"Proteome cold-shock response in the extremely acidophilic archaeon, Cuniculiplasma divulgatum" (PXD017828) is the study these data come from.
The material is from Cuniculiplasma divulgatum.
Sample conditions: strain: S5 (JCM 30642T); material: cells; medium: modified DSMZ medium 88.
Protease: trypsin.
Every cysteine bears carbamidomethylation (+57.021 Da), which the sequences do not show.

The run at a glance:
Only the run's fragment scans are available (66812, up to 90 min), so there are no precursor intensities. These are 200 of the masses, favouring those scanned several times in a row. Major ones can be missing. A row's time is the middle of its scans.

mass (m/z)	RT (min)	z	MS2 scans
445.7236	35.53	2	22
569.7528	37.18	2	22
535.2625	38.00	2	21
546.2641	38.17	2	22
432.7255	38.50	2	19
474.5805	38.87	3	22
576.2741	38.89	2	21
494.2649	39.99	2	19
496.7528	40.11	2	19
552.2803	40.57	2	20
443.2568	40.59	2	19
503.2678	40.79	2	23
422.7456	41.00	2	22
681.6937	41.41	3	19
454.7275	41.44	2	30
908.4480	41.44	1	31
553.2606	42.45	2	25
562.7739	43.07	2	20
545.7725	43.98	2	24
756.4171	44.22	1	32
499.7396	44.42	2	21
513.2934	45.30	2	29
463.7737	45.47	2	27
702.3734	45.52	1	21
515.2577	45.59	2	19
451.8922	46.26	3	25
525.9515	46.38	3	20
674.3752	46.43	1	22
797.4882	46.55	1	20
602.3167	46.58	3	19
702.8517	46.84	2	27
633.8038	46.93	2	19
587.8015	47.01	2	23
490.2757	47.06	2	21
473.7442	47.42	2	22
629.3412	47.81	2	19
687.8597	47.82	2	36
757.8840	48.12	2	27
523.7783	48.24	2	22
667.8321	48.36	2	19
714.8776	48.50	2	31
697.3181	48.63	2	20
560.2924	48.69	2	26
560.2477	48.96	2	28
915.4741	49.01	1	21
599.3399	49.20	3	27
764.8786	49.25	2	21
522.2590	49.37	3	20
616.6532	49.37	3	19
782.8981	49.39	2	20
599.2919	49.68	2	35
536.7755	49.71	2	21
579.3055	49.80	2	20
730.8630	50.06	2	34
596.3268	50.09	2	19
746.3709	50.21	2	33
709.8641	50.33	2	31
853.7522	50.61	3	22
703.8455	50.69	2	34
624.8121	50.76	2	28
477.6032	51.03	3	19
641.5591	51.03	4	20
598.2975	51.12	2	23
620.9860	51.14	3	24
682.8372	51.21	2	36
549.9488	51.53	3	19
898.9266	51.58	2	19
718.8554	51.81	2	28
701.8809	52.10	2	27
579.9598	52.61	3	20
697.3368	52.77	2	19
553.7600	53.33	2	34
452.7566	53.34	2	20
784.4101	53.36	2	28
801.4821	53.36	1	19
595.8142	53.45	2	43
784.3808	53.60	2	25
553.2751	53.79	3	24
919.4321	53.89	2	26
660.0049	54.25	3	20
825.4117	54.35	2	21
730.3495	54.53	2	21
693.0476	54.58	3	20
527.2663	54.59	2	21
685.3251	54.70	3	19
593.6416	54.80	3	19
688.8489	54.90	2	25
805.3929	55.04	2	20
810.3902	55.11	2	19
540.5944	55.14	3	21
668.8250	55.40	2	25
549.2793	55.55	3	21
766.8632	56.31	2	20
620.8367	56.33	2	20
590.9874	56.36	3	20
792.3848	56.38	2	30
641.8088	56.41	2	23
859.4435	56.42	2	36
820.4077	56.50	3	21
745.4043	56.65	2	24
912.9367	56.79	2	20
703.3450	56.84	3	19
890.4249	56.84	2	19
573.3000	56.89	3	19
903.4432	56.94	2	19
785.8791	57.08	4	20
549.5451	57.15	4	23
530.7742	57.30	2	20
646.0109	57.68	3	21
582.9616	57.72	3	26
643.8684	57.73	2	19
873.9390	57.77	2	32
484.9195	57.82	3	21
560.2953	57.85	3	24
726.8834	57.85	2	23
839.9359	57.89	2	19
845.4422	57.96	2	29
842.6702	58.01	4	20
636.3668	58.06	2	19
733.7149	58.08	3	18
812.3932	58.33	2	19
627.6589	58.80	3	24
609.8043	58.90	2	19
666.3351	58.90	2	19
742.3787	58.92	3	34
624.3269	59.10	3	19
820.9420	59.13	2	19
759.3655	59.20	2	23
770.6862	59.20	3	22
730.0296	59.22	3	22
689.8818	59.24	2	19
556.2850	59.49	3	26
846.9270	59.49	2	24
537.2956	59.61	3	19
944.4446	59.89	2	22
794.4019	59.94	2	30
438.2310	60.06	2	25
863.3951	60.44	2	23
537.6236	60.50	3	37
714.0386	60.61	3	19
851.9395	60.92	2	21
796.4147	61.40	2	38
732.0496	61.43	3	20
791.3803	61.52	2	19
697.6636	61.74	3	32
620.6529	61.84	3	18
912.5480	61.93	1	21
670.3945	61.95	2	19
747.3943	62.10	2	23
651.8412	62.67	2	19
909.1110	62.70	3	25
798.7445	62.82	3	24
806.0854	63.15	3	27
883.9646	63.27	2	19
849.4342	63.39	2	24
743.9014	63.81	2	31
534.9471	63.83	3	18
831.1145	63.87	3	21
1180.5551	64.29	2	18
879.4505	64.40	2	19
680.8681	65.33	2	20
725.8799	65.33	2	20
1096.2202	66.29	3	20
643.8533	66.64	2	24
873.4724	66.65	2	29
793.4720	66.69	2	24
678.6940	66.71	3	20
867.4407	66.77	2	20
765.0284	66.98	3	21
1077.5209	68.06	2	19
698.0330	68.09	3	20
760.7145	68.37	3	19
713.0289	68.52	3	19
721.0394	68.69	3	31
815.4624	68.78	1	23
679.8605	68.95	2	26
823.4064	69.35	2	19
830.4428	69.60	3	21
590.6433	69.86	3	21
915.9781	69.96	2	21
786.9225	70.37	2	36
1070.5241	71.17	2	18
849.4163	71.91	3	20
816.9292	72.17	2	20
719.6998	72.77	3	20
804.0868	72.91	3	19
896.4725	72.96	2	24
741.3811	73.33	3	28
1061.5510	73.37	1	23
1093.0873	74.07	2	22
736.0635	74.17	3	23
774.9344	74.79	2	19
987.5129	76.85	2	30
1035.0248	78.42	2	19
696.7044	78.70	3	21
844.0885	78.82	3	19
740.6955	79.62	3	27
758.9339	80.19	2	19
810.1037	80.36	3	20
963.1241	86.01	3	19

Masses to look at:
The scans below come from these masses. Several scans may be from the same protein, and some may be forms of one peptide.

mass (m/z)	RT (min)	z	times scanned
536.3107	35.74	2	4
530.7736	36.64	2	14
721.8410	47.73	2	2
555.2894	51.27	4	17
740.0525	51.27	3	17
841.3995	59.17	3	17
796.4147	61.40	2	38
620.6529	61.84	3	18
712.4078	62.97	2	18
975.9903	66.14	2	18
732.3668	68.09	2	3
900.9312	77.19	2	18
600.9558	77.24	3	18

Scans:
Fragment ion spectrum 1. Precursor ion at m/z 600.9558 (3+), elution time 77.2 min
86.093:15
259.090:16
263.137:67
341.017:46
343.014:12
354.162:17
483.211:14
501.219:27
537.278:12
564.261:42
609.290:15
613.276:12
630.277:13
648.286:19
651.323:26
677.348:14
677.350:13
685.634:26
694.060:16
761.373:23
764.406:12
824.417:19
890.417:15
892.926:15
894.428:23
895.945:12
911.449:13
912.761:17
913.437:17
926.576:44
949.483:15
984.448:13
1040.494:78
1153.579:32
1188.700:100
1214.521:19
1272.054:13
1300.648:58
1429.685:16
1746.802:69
Marked peaks: 564.261 is y5, 677.348 is y6, 824.417 is y7, 911.449 is y8, 1040.494 is y9, 1153.579 is y10, 1300.648 is y11, 1429.685 is y12, 259.090 is b2, 501.219 is b4, 648.286 is b5, 761.373 is b6, 890.417 is b7, 894.428 is y8-NH3, 354.162 is b3-H2O, 483.211 is b4-H2O, 630.277 is b5-H2O
Match: EELEFLESFINSSEK
P(correct): 99%

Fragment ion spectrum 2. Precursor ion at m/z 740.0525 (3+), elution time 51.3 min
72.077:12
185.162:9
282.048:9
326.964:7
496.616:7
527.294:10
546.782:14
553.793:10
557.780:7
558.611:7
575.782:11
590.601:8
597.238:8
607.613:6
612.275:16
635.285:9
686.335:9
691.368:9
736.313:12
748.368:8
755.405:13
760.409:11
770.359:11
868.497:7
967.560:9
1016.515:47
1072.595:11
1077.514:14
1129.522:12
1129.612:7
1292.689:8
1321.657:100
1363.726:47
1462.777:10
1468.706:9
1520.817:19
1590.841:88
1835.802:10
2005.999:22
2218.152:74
Marked peaks: 755.405 is y7, 868.497 is y8, 967.560 is y9, 2005.999 is y18, 185.162 is a2, 2218.152 is p
Match: VLSENNHENTLVISDVGLHK
P(correct): 60%

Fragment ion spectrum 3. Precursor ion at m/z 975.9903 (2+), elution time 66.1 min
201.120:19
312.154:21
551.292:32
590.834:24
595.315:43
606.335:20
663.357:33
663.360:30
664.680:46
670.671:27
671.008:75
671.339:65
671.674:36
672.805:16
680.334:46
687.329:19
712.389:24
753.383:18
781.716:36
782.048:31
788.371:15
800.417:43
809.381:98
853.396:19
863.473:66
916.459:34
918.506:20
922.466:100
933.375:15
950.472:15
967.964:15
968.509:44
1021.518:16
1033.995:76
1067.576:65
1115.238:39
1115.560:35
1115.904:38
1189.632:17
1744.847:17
Marked peaks: 606.335 is y6, 663.357 is y7, 863.473 is y9, 201.120 is a2
Match: EVSESSENLISLGGGVFAR
P(correct): 60%

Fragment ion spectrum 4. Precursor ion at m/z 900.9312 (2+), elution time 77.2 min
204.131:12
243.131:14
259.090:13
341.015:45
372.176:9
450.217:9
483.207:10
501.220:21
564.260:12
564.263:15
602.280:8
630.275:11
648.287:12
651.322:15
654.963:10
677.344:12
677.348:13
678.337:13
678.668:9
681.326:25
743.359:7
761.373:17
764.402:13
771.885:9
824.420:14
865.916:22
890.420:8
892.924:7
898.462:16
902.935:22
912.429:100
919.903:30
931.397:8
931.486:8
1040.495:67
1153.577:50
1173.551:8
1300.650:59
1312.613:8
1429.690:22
The same neutral mass as scan 1, at another charge and at about the same time. Recurring here: scan 1's b7, y5, y6, y7, y9, y10, y11 and y12.
Marked peaks: 450.217 is y4, 564.263 is y5, 677.348 is y6, 824.420 is y7, 1040.495 is y9, 1153.577 is y10, 1300.650 is y11, 1429.690 is y12, 771.885 is y13(2+), 259.090 is b2, 372.176 is b3, 501.220 is b4, 648.287 is b5, 761.373 is b6, 890.420 is b7, 483.207 is b4-H2O, 630.275 is b5-H2O, 743.359 is b6-H2O
Match: EELEFLESFINSSEK
P(correct): 99%

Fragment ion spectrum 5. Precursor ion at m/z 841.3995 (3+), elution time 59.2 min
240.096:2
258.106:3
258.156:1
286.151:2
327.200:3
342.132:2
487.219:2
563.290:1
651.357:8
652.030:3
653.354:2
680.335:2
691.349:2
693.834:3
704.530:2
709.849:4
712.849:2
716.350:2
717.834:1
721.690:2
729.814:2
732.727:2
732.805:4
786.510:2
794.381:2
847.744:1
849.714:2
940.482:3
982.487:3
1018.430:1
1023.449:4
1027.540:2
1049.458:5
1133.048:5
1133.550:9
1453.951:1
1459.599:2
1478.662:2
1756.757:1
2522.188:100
Marked peaks: 1023.449 is y9, 1133.048 is y21(2+), 258.106 is b2, 693.834 is b13(2+), 240.096 is b2-H2O, 1027.540 is b10-H2O, 563.290 is b11-NH3(2+), 2522.188 is p, 1133.550 is y21(2+) isotope
Match: EQPGAAHIQLPEDIGSMETDEVR
P(correct): 60%

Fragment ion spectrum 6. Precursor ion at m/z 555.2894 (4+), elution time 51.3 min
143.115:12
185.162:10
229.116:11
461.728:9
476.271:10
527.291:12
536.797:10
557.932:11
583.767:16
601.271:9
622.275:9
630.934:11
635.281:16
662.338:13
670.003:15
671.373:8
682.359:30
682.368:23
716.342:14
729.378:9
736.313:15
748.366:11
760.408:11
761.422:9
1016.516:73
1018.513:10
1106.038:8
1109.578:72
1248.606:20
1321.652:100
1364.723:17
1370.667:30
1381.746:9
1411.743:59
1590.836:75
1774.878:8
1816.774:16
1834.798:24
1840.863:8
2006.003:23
Marked peaks: 2006.003 is y18, 185.162 is a2, 1109.578 is p(2+)
Match: VLSENNHENTLVISDVGLHK
P(correct): 60%

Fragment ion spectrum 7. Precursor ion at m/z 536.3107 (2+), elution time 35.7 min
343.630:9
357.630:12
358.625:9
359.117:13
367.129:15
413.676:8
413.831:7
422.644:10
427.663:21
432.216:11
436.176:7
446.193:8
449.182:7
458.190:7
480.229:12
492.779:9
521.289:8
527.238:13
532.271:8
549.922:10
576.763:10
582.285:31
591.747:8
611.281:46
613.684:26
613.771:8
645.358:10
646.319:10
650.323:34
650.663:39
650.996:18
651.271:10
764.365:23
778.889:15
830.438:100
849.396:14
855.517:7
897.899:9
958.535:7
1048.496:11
Marked peaks: 532.271 is y4, 645.358 is y5, 830.438 is y7, 958.535 is y8
Match: LKGQIEEVR
P(correct): 99%

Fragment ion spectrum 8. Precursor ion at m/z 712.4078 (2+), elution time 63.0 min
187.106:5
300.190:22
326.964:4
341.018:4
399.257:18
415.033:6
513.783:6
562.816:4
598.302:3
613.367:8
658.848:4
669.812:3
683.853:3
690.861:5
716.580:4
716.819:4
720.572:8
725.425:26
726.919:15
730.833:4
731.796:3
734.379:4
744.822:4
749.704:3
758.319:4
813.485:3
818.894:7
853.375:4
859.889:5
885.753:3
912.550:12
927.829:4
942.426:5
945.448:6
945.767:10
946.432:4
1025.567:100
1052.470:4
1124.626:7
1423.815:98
Marked peaks: 613.367 is y5, 813.485 is y7, 1025.567 is y9, 1124.626 is y10, 562.816 is y10(2+), 187.106 is b2, 300.190 is b3, 399.257 is b4, 1423.815 is p
Match: SVIVPDSIPEIVR
P(correct): 90%

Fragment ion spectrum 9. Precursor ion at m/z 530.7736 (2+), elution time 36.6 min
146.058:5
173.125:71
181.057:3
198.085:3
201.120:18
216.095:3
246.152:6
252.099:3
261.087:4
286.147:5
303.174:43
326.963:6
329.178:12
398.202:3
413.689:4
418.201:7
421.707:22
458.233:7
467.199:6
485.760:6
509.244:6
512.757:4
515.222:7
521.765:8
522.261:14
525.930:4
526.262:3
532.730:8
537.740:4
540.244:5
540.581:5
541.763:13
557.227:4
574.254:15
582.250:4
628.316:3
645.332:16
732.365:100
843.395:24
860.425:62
Marked peaks: 303.174 is y2, 418.201 is y3, 645.332 is y5, 732.365 is y6, 860.425 is y7, 201.120 is b2, 329.178 is b3, 286.147 is y2-NH3, 515.222 is y4-NH3, 628.316 is y5-NH3, 843.395 is y7-NH3, 421.707 is y7-H2O(2+), 398.202 is b4-H2O, 173.125 is a2, 521.765 is p-H2O(2+), 522.261 is p-NH3(2+), 198.085 is internal QS-H2O, 216.095 is internal QS
Match: SLQSLNDQR
P(correct): 99%

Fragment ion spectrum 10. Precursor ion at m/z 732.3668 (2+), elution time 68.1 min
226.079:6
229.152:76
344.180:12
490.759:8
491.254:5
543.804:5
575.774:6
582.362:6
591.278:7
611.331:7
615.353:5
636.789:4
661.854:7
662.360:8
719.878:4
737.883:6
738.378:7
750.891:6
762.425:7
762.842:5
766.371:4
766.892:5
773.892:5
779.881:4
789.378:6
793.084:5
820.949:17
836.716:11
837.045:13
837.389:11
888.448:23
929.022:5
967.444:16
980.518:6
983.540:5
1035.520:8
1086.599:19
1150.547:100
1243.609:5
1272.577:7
Marked peaks: 582.362 is b5
Match: QINLLTQGIEDYG
P(correct): 60%

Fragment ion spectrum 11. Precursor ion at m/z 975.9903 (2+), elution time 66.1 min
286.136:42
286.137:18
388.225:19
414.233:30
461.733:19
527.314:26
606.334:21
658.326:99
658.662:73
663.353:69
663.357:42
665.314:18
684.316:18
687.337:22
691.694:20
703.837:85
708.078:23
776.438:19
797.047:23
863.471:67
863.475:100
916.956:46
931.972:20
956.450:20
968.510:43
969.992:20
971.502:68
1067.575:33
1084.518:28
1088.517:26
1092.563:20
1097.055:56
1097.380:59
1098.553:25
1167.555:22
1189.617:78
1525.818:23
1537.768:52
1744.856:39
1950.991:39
Marked peaks: 606.334 is y6, 663.357 is y7, 776.438 is y8, 863.475 is y9, 1088.517 is b10
Match: EVSESSENLISLGGGVFAR
P(correct): 60%

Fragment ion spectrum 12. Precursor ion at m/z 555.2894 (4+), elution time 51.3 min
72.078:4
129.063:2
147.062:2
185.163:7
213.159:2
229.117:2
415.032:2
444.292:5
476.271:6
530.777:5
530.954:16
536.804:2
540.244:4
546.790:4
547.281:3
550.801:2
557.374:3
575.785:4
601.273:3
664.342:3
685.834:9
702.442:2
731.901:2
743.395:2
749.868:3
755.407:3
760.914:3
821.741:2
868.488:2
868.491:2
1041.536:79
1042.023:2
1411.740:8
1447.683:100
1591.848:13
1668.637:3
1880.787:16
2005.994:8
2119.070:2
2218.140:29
Marked peaks: 755.407 is y7, 868.488 is y8, 2005.994 is y18, 2119.070 is y19, 213.159 is b2, 185.163 is a2, 2218.140 is p
Match: VLSENNHENTLVISDVGLHK
P(correct): 60%

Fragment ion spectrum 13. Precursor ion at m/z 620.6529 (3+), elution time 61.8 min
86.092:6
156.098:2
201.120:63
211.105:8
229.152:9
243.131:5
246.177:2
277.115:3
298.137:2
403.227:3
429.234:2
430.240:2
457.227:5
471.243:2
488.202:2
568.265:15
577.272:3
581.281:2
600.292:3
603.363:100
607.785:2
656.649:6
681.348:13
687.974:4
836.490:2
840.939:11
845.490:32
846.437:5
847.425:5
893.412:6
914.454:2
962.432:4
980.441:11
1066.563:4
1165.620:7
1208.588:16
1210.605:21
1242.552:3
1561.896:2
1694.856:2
Marked peaks: 836.490 is y8, 1208.588 is b11, 201.120 is y4-NH3(2+), 429.234 is internal VDTI
Match: ESHQNVDTIALFSGITK
P(correct): 60%

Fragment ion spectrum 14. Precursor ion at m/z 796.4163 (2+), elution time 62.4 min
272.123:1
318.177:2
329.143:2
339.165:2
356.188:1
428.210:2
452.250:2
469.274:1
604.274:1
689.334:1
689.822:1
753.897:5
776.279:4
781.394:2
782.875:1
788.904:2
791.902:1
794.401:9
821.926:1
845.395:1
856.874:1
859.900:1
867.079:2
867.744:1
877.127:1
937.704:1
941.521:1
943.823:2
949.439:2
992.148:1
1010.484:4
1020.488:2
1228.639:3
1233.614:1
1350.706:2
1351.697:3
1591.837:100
Marked peaks: 1010.484 is y9, 1350.706 is y12, 356.188 is b3, 469.274 is b4, 339.165 is b3-NH3, 452.250 is b4-NH3, 1591.837 is p
Match: QINLLTQGIEDYGK
P(correct): 90%

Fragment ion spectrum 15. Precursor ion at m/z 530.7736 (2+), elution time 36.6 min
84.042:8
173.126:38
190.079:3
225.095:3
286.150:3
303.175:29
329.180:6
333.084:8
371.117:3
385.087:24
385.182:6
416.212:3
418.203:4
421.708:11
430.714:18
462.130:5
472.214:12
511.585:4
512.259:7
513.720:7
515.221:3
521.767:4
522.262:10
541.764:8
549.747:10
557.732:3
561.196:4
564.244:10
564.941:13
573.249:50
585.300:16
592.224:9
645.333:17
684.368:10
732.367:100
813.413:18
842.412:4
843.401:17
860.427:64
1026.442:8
The same precursor as scan 9 and at about the same time. Recurring here: scan 9's b3, y2, y3, y5, y6 and y7.
Marked peaks: 303.175 is y2, 418.203 is y3, 645.333 is y5, 732.367 is y6, 860.427 is y7, 430.714 is y7(2+), 329.180 is b3, 416.212 is b4, 286.150 is y2-NH3, 515.221 is y4-NH3, 842.412 is y7-H2O, 843.401 is y7-NH3, 421.708 is y7-H2O(2+), 173.126 is a2, 521.767 is p-H2O(2+), 522.262 is p-NH3(2+)
Match: SLQSLNDQR
P(correct): 99%

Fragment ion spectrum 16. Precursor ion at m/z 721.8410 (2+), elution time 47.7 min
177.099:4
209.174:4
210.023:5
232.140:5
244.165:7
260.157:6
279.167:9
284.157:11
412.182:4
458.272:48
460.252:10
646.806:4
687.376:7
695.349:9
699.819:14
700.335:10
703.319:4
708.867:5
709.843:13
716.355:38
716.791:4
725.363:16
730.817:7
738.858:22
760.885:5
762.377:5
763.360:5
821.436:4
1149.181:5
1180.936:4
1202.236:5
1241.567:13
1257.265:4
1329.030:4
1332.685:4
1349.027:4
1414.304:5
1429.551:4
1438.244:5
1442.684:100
Marked peaks: 244.165 is y2, 821.436 is y7, 1442.684 is p
Match: EYNSQVSYDIPK
P(correct): 60%

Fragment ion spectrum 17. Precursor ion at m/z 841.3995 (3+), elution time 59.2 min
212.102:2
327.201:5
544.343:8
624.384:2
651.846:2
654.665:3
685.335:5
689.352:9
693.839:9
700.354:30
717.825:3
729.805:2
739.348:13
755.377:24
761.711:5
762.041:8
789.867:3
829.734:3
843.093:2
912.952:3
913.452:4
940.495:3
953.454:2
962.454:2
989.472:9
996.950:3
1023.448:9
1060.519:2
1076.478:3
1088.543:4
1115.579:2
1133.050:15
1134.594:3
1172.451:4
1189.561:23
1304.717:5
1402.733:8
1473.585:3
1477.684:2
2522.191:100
Marked peaks: 1023.448 is y9, 1133.050 is y21(2+), 693.839 is b13(2+), 685.335 is b13-NH3(2+), 2522.191 is p
Match: EQPGAAHIQLPEDIGSMETDEVR
P(correct): 60%

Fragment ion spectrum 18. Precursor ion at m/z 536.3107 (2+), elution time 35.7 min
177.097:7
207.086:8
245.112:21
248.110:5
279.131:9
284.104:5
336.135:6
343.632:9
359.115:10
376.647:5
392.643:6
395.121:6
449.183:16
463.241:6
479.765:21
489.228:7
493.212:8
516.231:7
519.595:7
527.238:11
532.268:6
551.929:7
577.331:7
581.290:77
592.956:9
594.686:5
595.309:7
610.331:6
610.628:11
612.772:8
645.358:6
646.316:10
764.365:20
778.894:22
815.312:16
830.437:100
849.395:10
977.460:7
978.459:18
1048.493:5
Same precursor as scan 7 and at about the same time. Shared peaks include that scan's y4, y5 and y7.
Marked peaks: 532.268 is y4, 645.358 is y5, 830.437 is y7, 479.765 is y8(2+)
Match: LKGQIEEVR
P(correct): 98%

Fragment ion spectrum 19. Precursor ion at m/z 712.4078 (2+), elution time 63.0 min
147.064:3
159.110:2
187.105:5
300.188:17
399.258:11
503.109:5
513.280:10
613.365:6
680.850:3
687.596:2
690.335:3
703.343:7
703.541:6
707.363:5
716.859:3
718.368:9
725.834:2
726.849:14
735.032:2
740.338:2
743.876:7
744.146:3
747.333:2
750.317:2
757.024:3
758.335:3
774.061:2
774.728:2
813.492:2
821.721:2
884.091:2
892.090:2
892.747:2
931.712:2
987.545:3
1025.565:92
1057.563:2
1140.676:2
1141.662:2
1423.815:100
The same precursor as scan 8 and at about the same time. Recurring here: that scan's b2, b3, b4, y5, y7 and y9.
Marked peaks: 613.365 is y5, 813.492 is y7, 1025.565 is y9, 513.280 is y9(2+), 187.105 is b2, 300.188 is b3, 399.258 is b4, 159.110 is a2, 1423.815 is p
Match: SVIVPDSIPEIVR
P(correct): 90%

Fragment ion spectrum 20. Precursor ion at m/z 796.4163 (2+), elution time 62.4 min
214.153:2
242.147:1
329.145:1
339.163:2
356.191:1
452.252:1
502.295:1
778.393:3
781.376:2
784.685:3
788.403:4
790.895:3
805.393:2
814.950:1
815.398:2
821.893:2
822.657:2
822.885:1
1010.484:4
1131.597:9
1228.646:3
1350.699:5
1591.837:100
Same precursor as scan 14 and at about the same time. Recurring here: scan 14's b3, y9 and y12.
Marked peaks: 781.376 is y7, 1010.484 is y9, 1350.699 is y12, 242.147 is b2, 356.191 is b3, 339.163 is b3-NH3, 452.252 is b4-NH3, 214.153 is a2, 1591.837 is p
Match: QINLLTQGIEDYGK
P(correct): 90%

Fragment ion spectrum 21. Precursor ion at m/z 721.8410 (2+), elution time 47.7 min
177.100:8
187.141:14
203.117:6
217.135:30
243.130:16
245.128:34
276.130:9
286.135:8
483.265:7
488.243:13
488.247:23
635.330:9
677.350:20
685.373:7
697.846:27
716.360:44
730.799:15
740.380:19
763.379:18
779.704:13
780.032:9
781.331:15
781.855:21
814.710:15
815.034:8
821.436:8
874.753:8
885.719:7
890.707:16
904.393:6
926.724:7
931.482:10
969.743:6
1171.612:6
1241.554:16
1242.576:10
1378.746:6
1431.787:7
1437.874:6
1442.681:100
Marked peaks: 635.330 is y5, 821.436 is y7, 931.482 is y8-H2O, 1442.681 is p
Match: EYNSQVSYDIPK
P(correct): 60%

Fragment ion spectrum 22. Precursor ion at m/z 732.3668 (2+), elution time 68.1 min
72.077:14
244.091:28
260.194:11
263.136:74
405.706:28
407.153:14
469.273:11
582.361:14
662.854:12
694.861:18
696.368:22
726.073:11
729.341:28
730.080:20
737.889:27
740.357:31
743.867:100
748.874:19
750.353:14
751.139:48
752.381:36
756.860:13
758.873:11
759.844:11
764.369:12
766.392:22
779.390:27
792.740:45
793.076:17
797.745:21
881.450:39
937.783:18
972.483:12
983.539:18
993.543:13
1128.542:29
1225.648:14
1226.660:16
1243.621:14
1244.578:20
Marked peaks: 469.273 is b4, 582.361 is b5, 1225.648 is b11, 1226.660 is b11 isotope
Match: QINLLTQGIEDYG
P(correct): 55%

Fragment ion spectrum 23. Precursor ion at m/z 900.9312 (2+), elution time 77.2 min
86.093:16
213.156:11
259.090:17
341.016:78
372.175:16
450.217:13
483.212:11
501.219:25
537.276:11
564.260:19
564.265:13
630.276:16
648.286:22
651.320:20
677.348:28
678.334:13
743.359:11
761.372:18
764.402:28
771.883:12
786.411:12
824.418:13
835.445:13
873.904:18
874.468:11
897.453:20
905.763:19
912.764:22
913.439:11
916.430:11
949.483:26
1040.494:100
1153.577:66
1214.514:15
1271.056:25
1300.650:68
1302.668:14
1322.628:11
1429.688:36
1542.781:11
The same precursor as scan 4 and at about the same time. Shared peaks include that scan's y5, y6, y7, y9, y10, y11, y12 and y13(2+).
Marked peaks: 450.217 is y4, 564.260 is y5, 677.348 is y6, 824.418 is y7, 1040.494 is y9, 1153.577 is y10, 1300.650 is y11, 1429.688 is y12, 1542.781 is y13, 771.883 is y13(2+), 259.090 is b2, 372.175 is b3, 501.219 is b4, 648.286 is b5, 761.372 is b6, 483.212 is b4-H2O, 630.276 is b5-H2O, 743.359 is b6-H2O
Match: EELEFLESFINSSEK
P(correct): 99%

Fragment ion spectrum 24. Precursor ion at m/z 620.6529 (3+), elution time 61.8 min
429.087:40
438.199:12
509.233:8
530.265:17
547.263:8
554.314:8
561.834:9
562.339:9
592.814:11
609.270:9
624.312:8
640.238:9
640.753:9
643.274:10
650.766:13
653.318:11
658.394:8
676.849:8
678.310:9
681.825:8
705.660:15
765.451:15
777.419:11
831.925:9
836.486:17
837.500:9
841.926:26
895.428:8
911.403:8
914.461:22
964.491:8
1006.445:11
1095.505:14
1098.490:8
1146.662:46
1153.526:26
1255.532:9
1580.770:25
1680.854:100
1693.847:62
Marked peaks: 765.451 is y7, 836.486 is y8, 911.403 is b8, 1095.505 is b10, 1006.445 is b9-H2O
Match: ESHQNVDTIALFSGITK
P(correct): 60%

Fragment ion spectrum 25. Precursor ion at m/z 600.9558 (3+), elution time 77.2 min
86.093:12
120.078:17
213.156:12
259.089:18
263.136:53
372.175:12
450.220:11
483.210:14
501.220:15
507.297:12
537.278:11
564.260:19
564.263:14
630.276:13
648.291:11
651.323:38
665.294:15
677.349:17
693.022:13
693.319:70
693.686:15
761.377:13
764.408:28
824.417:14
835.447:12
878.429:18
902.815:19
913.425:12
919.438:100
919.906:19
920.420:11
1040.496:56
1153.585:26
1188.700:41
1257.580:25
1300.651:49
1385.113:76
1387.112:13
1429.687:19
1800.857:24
The same precursor as scan 1 and at about the same time. Shared peaks include that scan's b6, y5, y6, y7, y9, y10, y11 and y12.
Marked peaks: 450.220 is y4, 564.263 is y5, 677.349 is y6, 824.417 is y7, 1040.496 is y9, 1153.585 is y10, 1300.651 is y11, 1429.687 is y12, 259.089 is b2, 372.175 is b3, 501.220 is b4, 648.291 is b5, 761.377 is b6, 483.210 is b4-H2O, 630.276 is b5-H2O, 1800.857 is p, 120.078 is F immonium
Match: EELEFLESFINSSEK
P(correct): 99%

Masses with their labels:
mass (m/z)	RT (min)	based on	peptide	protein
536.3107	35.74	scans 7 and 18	LKGQIEEVR	pfdA
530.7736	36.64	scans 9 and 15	SLQSLNDQR	pfdA
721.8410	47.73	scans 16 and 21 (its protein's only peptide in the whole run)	EYNSQVSYDIPK (uncertain)	McbC-like oxidoreductase (A0A1N5SCS7), if the peptide is right (rests on one peptide)
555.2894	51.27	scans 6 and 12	VLSENNHENTLVISDVGLHK (uncertain)	Thiamine pyrophosphate-dependent enzyme (A0A1N5SWF9), if the peptide is right
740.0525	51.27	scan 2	VLSENNHENTLVISDVGLHK (uncertain)	Thiamine pyrophosphate-dependent enzyme (A0A1N5SWF9), if the peptide is right
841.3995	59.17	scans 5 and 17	EQPGAAHIQLPEDIGSMETDEVR (uncertain)	Thiamine pyrophosphate-dependent enzyme (A0A1N5SWF9), if the peptide is right
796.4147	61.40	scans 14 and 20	QINLLTQGIEDYGK	pfdA
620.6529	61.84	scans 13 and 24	ESHQNVDTIALFSGITK (uncertain)	Thiamine pyrophosphate-dependent enzyme (A0A1N5SWF9), if the peptide is right
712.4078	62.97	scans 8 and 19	SVIVPDSIPEIVR	Thiamine pyrophosphate-dependent enzyme (A0A1N5SWF9)
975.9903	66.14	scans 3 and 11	EVSESSENLISLGGGVFAR (uncertain)	pfdA, if the peptide is right
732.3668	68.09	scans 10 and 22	QINLLTQGIEDYG (uncertain)	pfdA, if the peptide is right
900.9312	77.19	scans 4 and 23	EELEFLESFINSSEK	pfdA
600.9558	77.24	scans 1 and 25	EELEFLESFINSSEK	pfdA

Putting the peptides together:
- Scans 1, 4, 7, 9, 14, 15, 18, 20, 23 and 25: 4 peptides of Prefoldin subunit alpha (pfdA, A0A1N5T4A8). These scans cover residues 12-40, 97-105 and 107-115 of its 138 residues. Scans 3, 10, 11 and 22 may belong here too.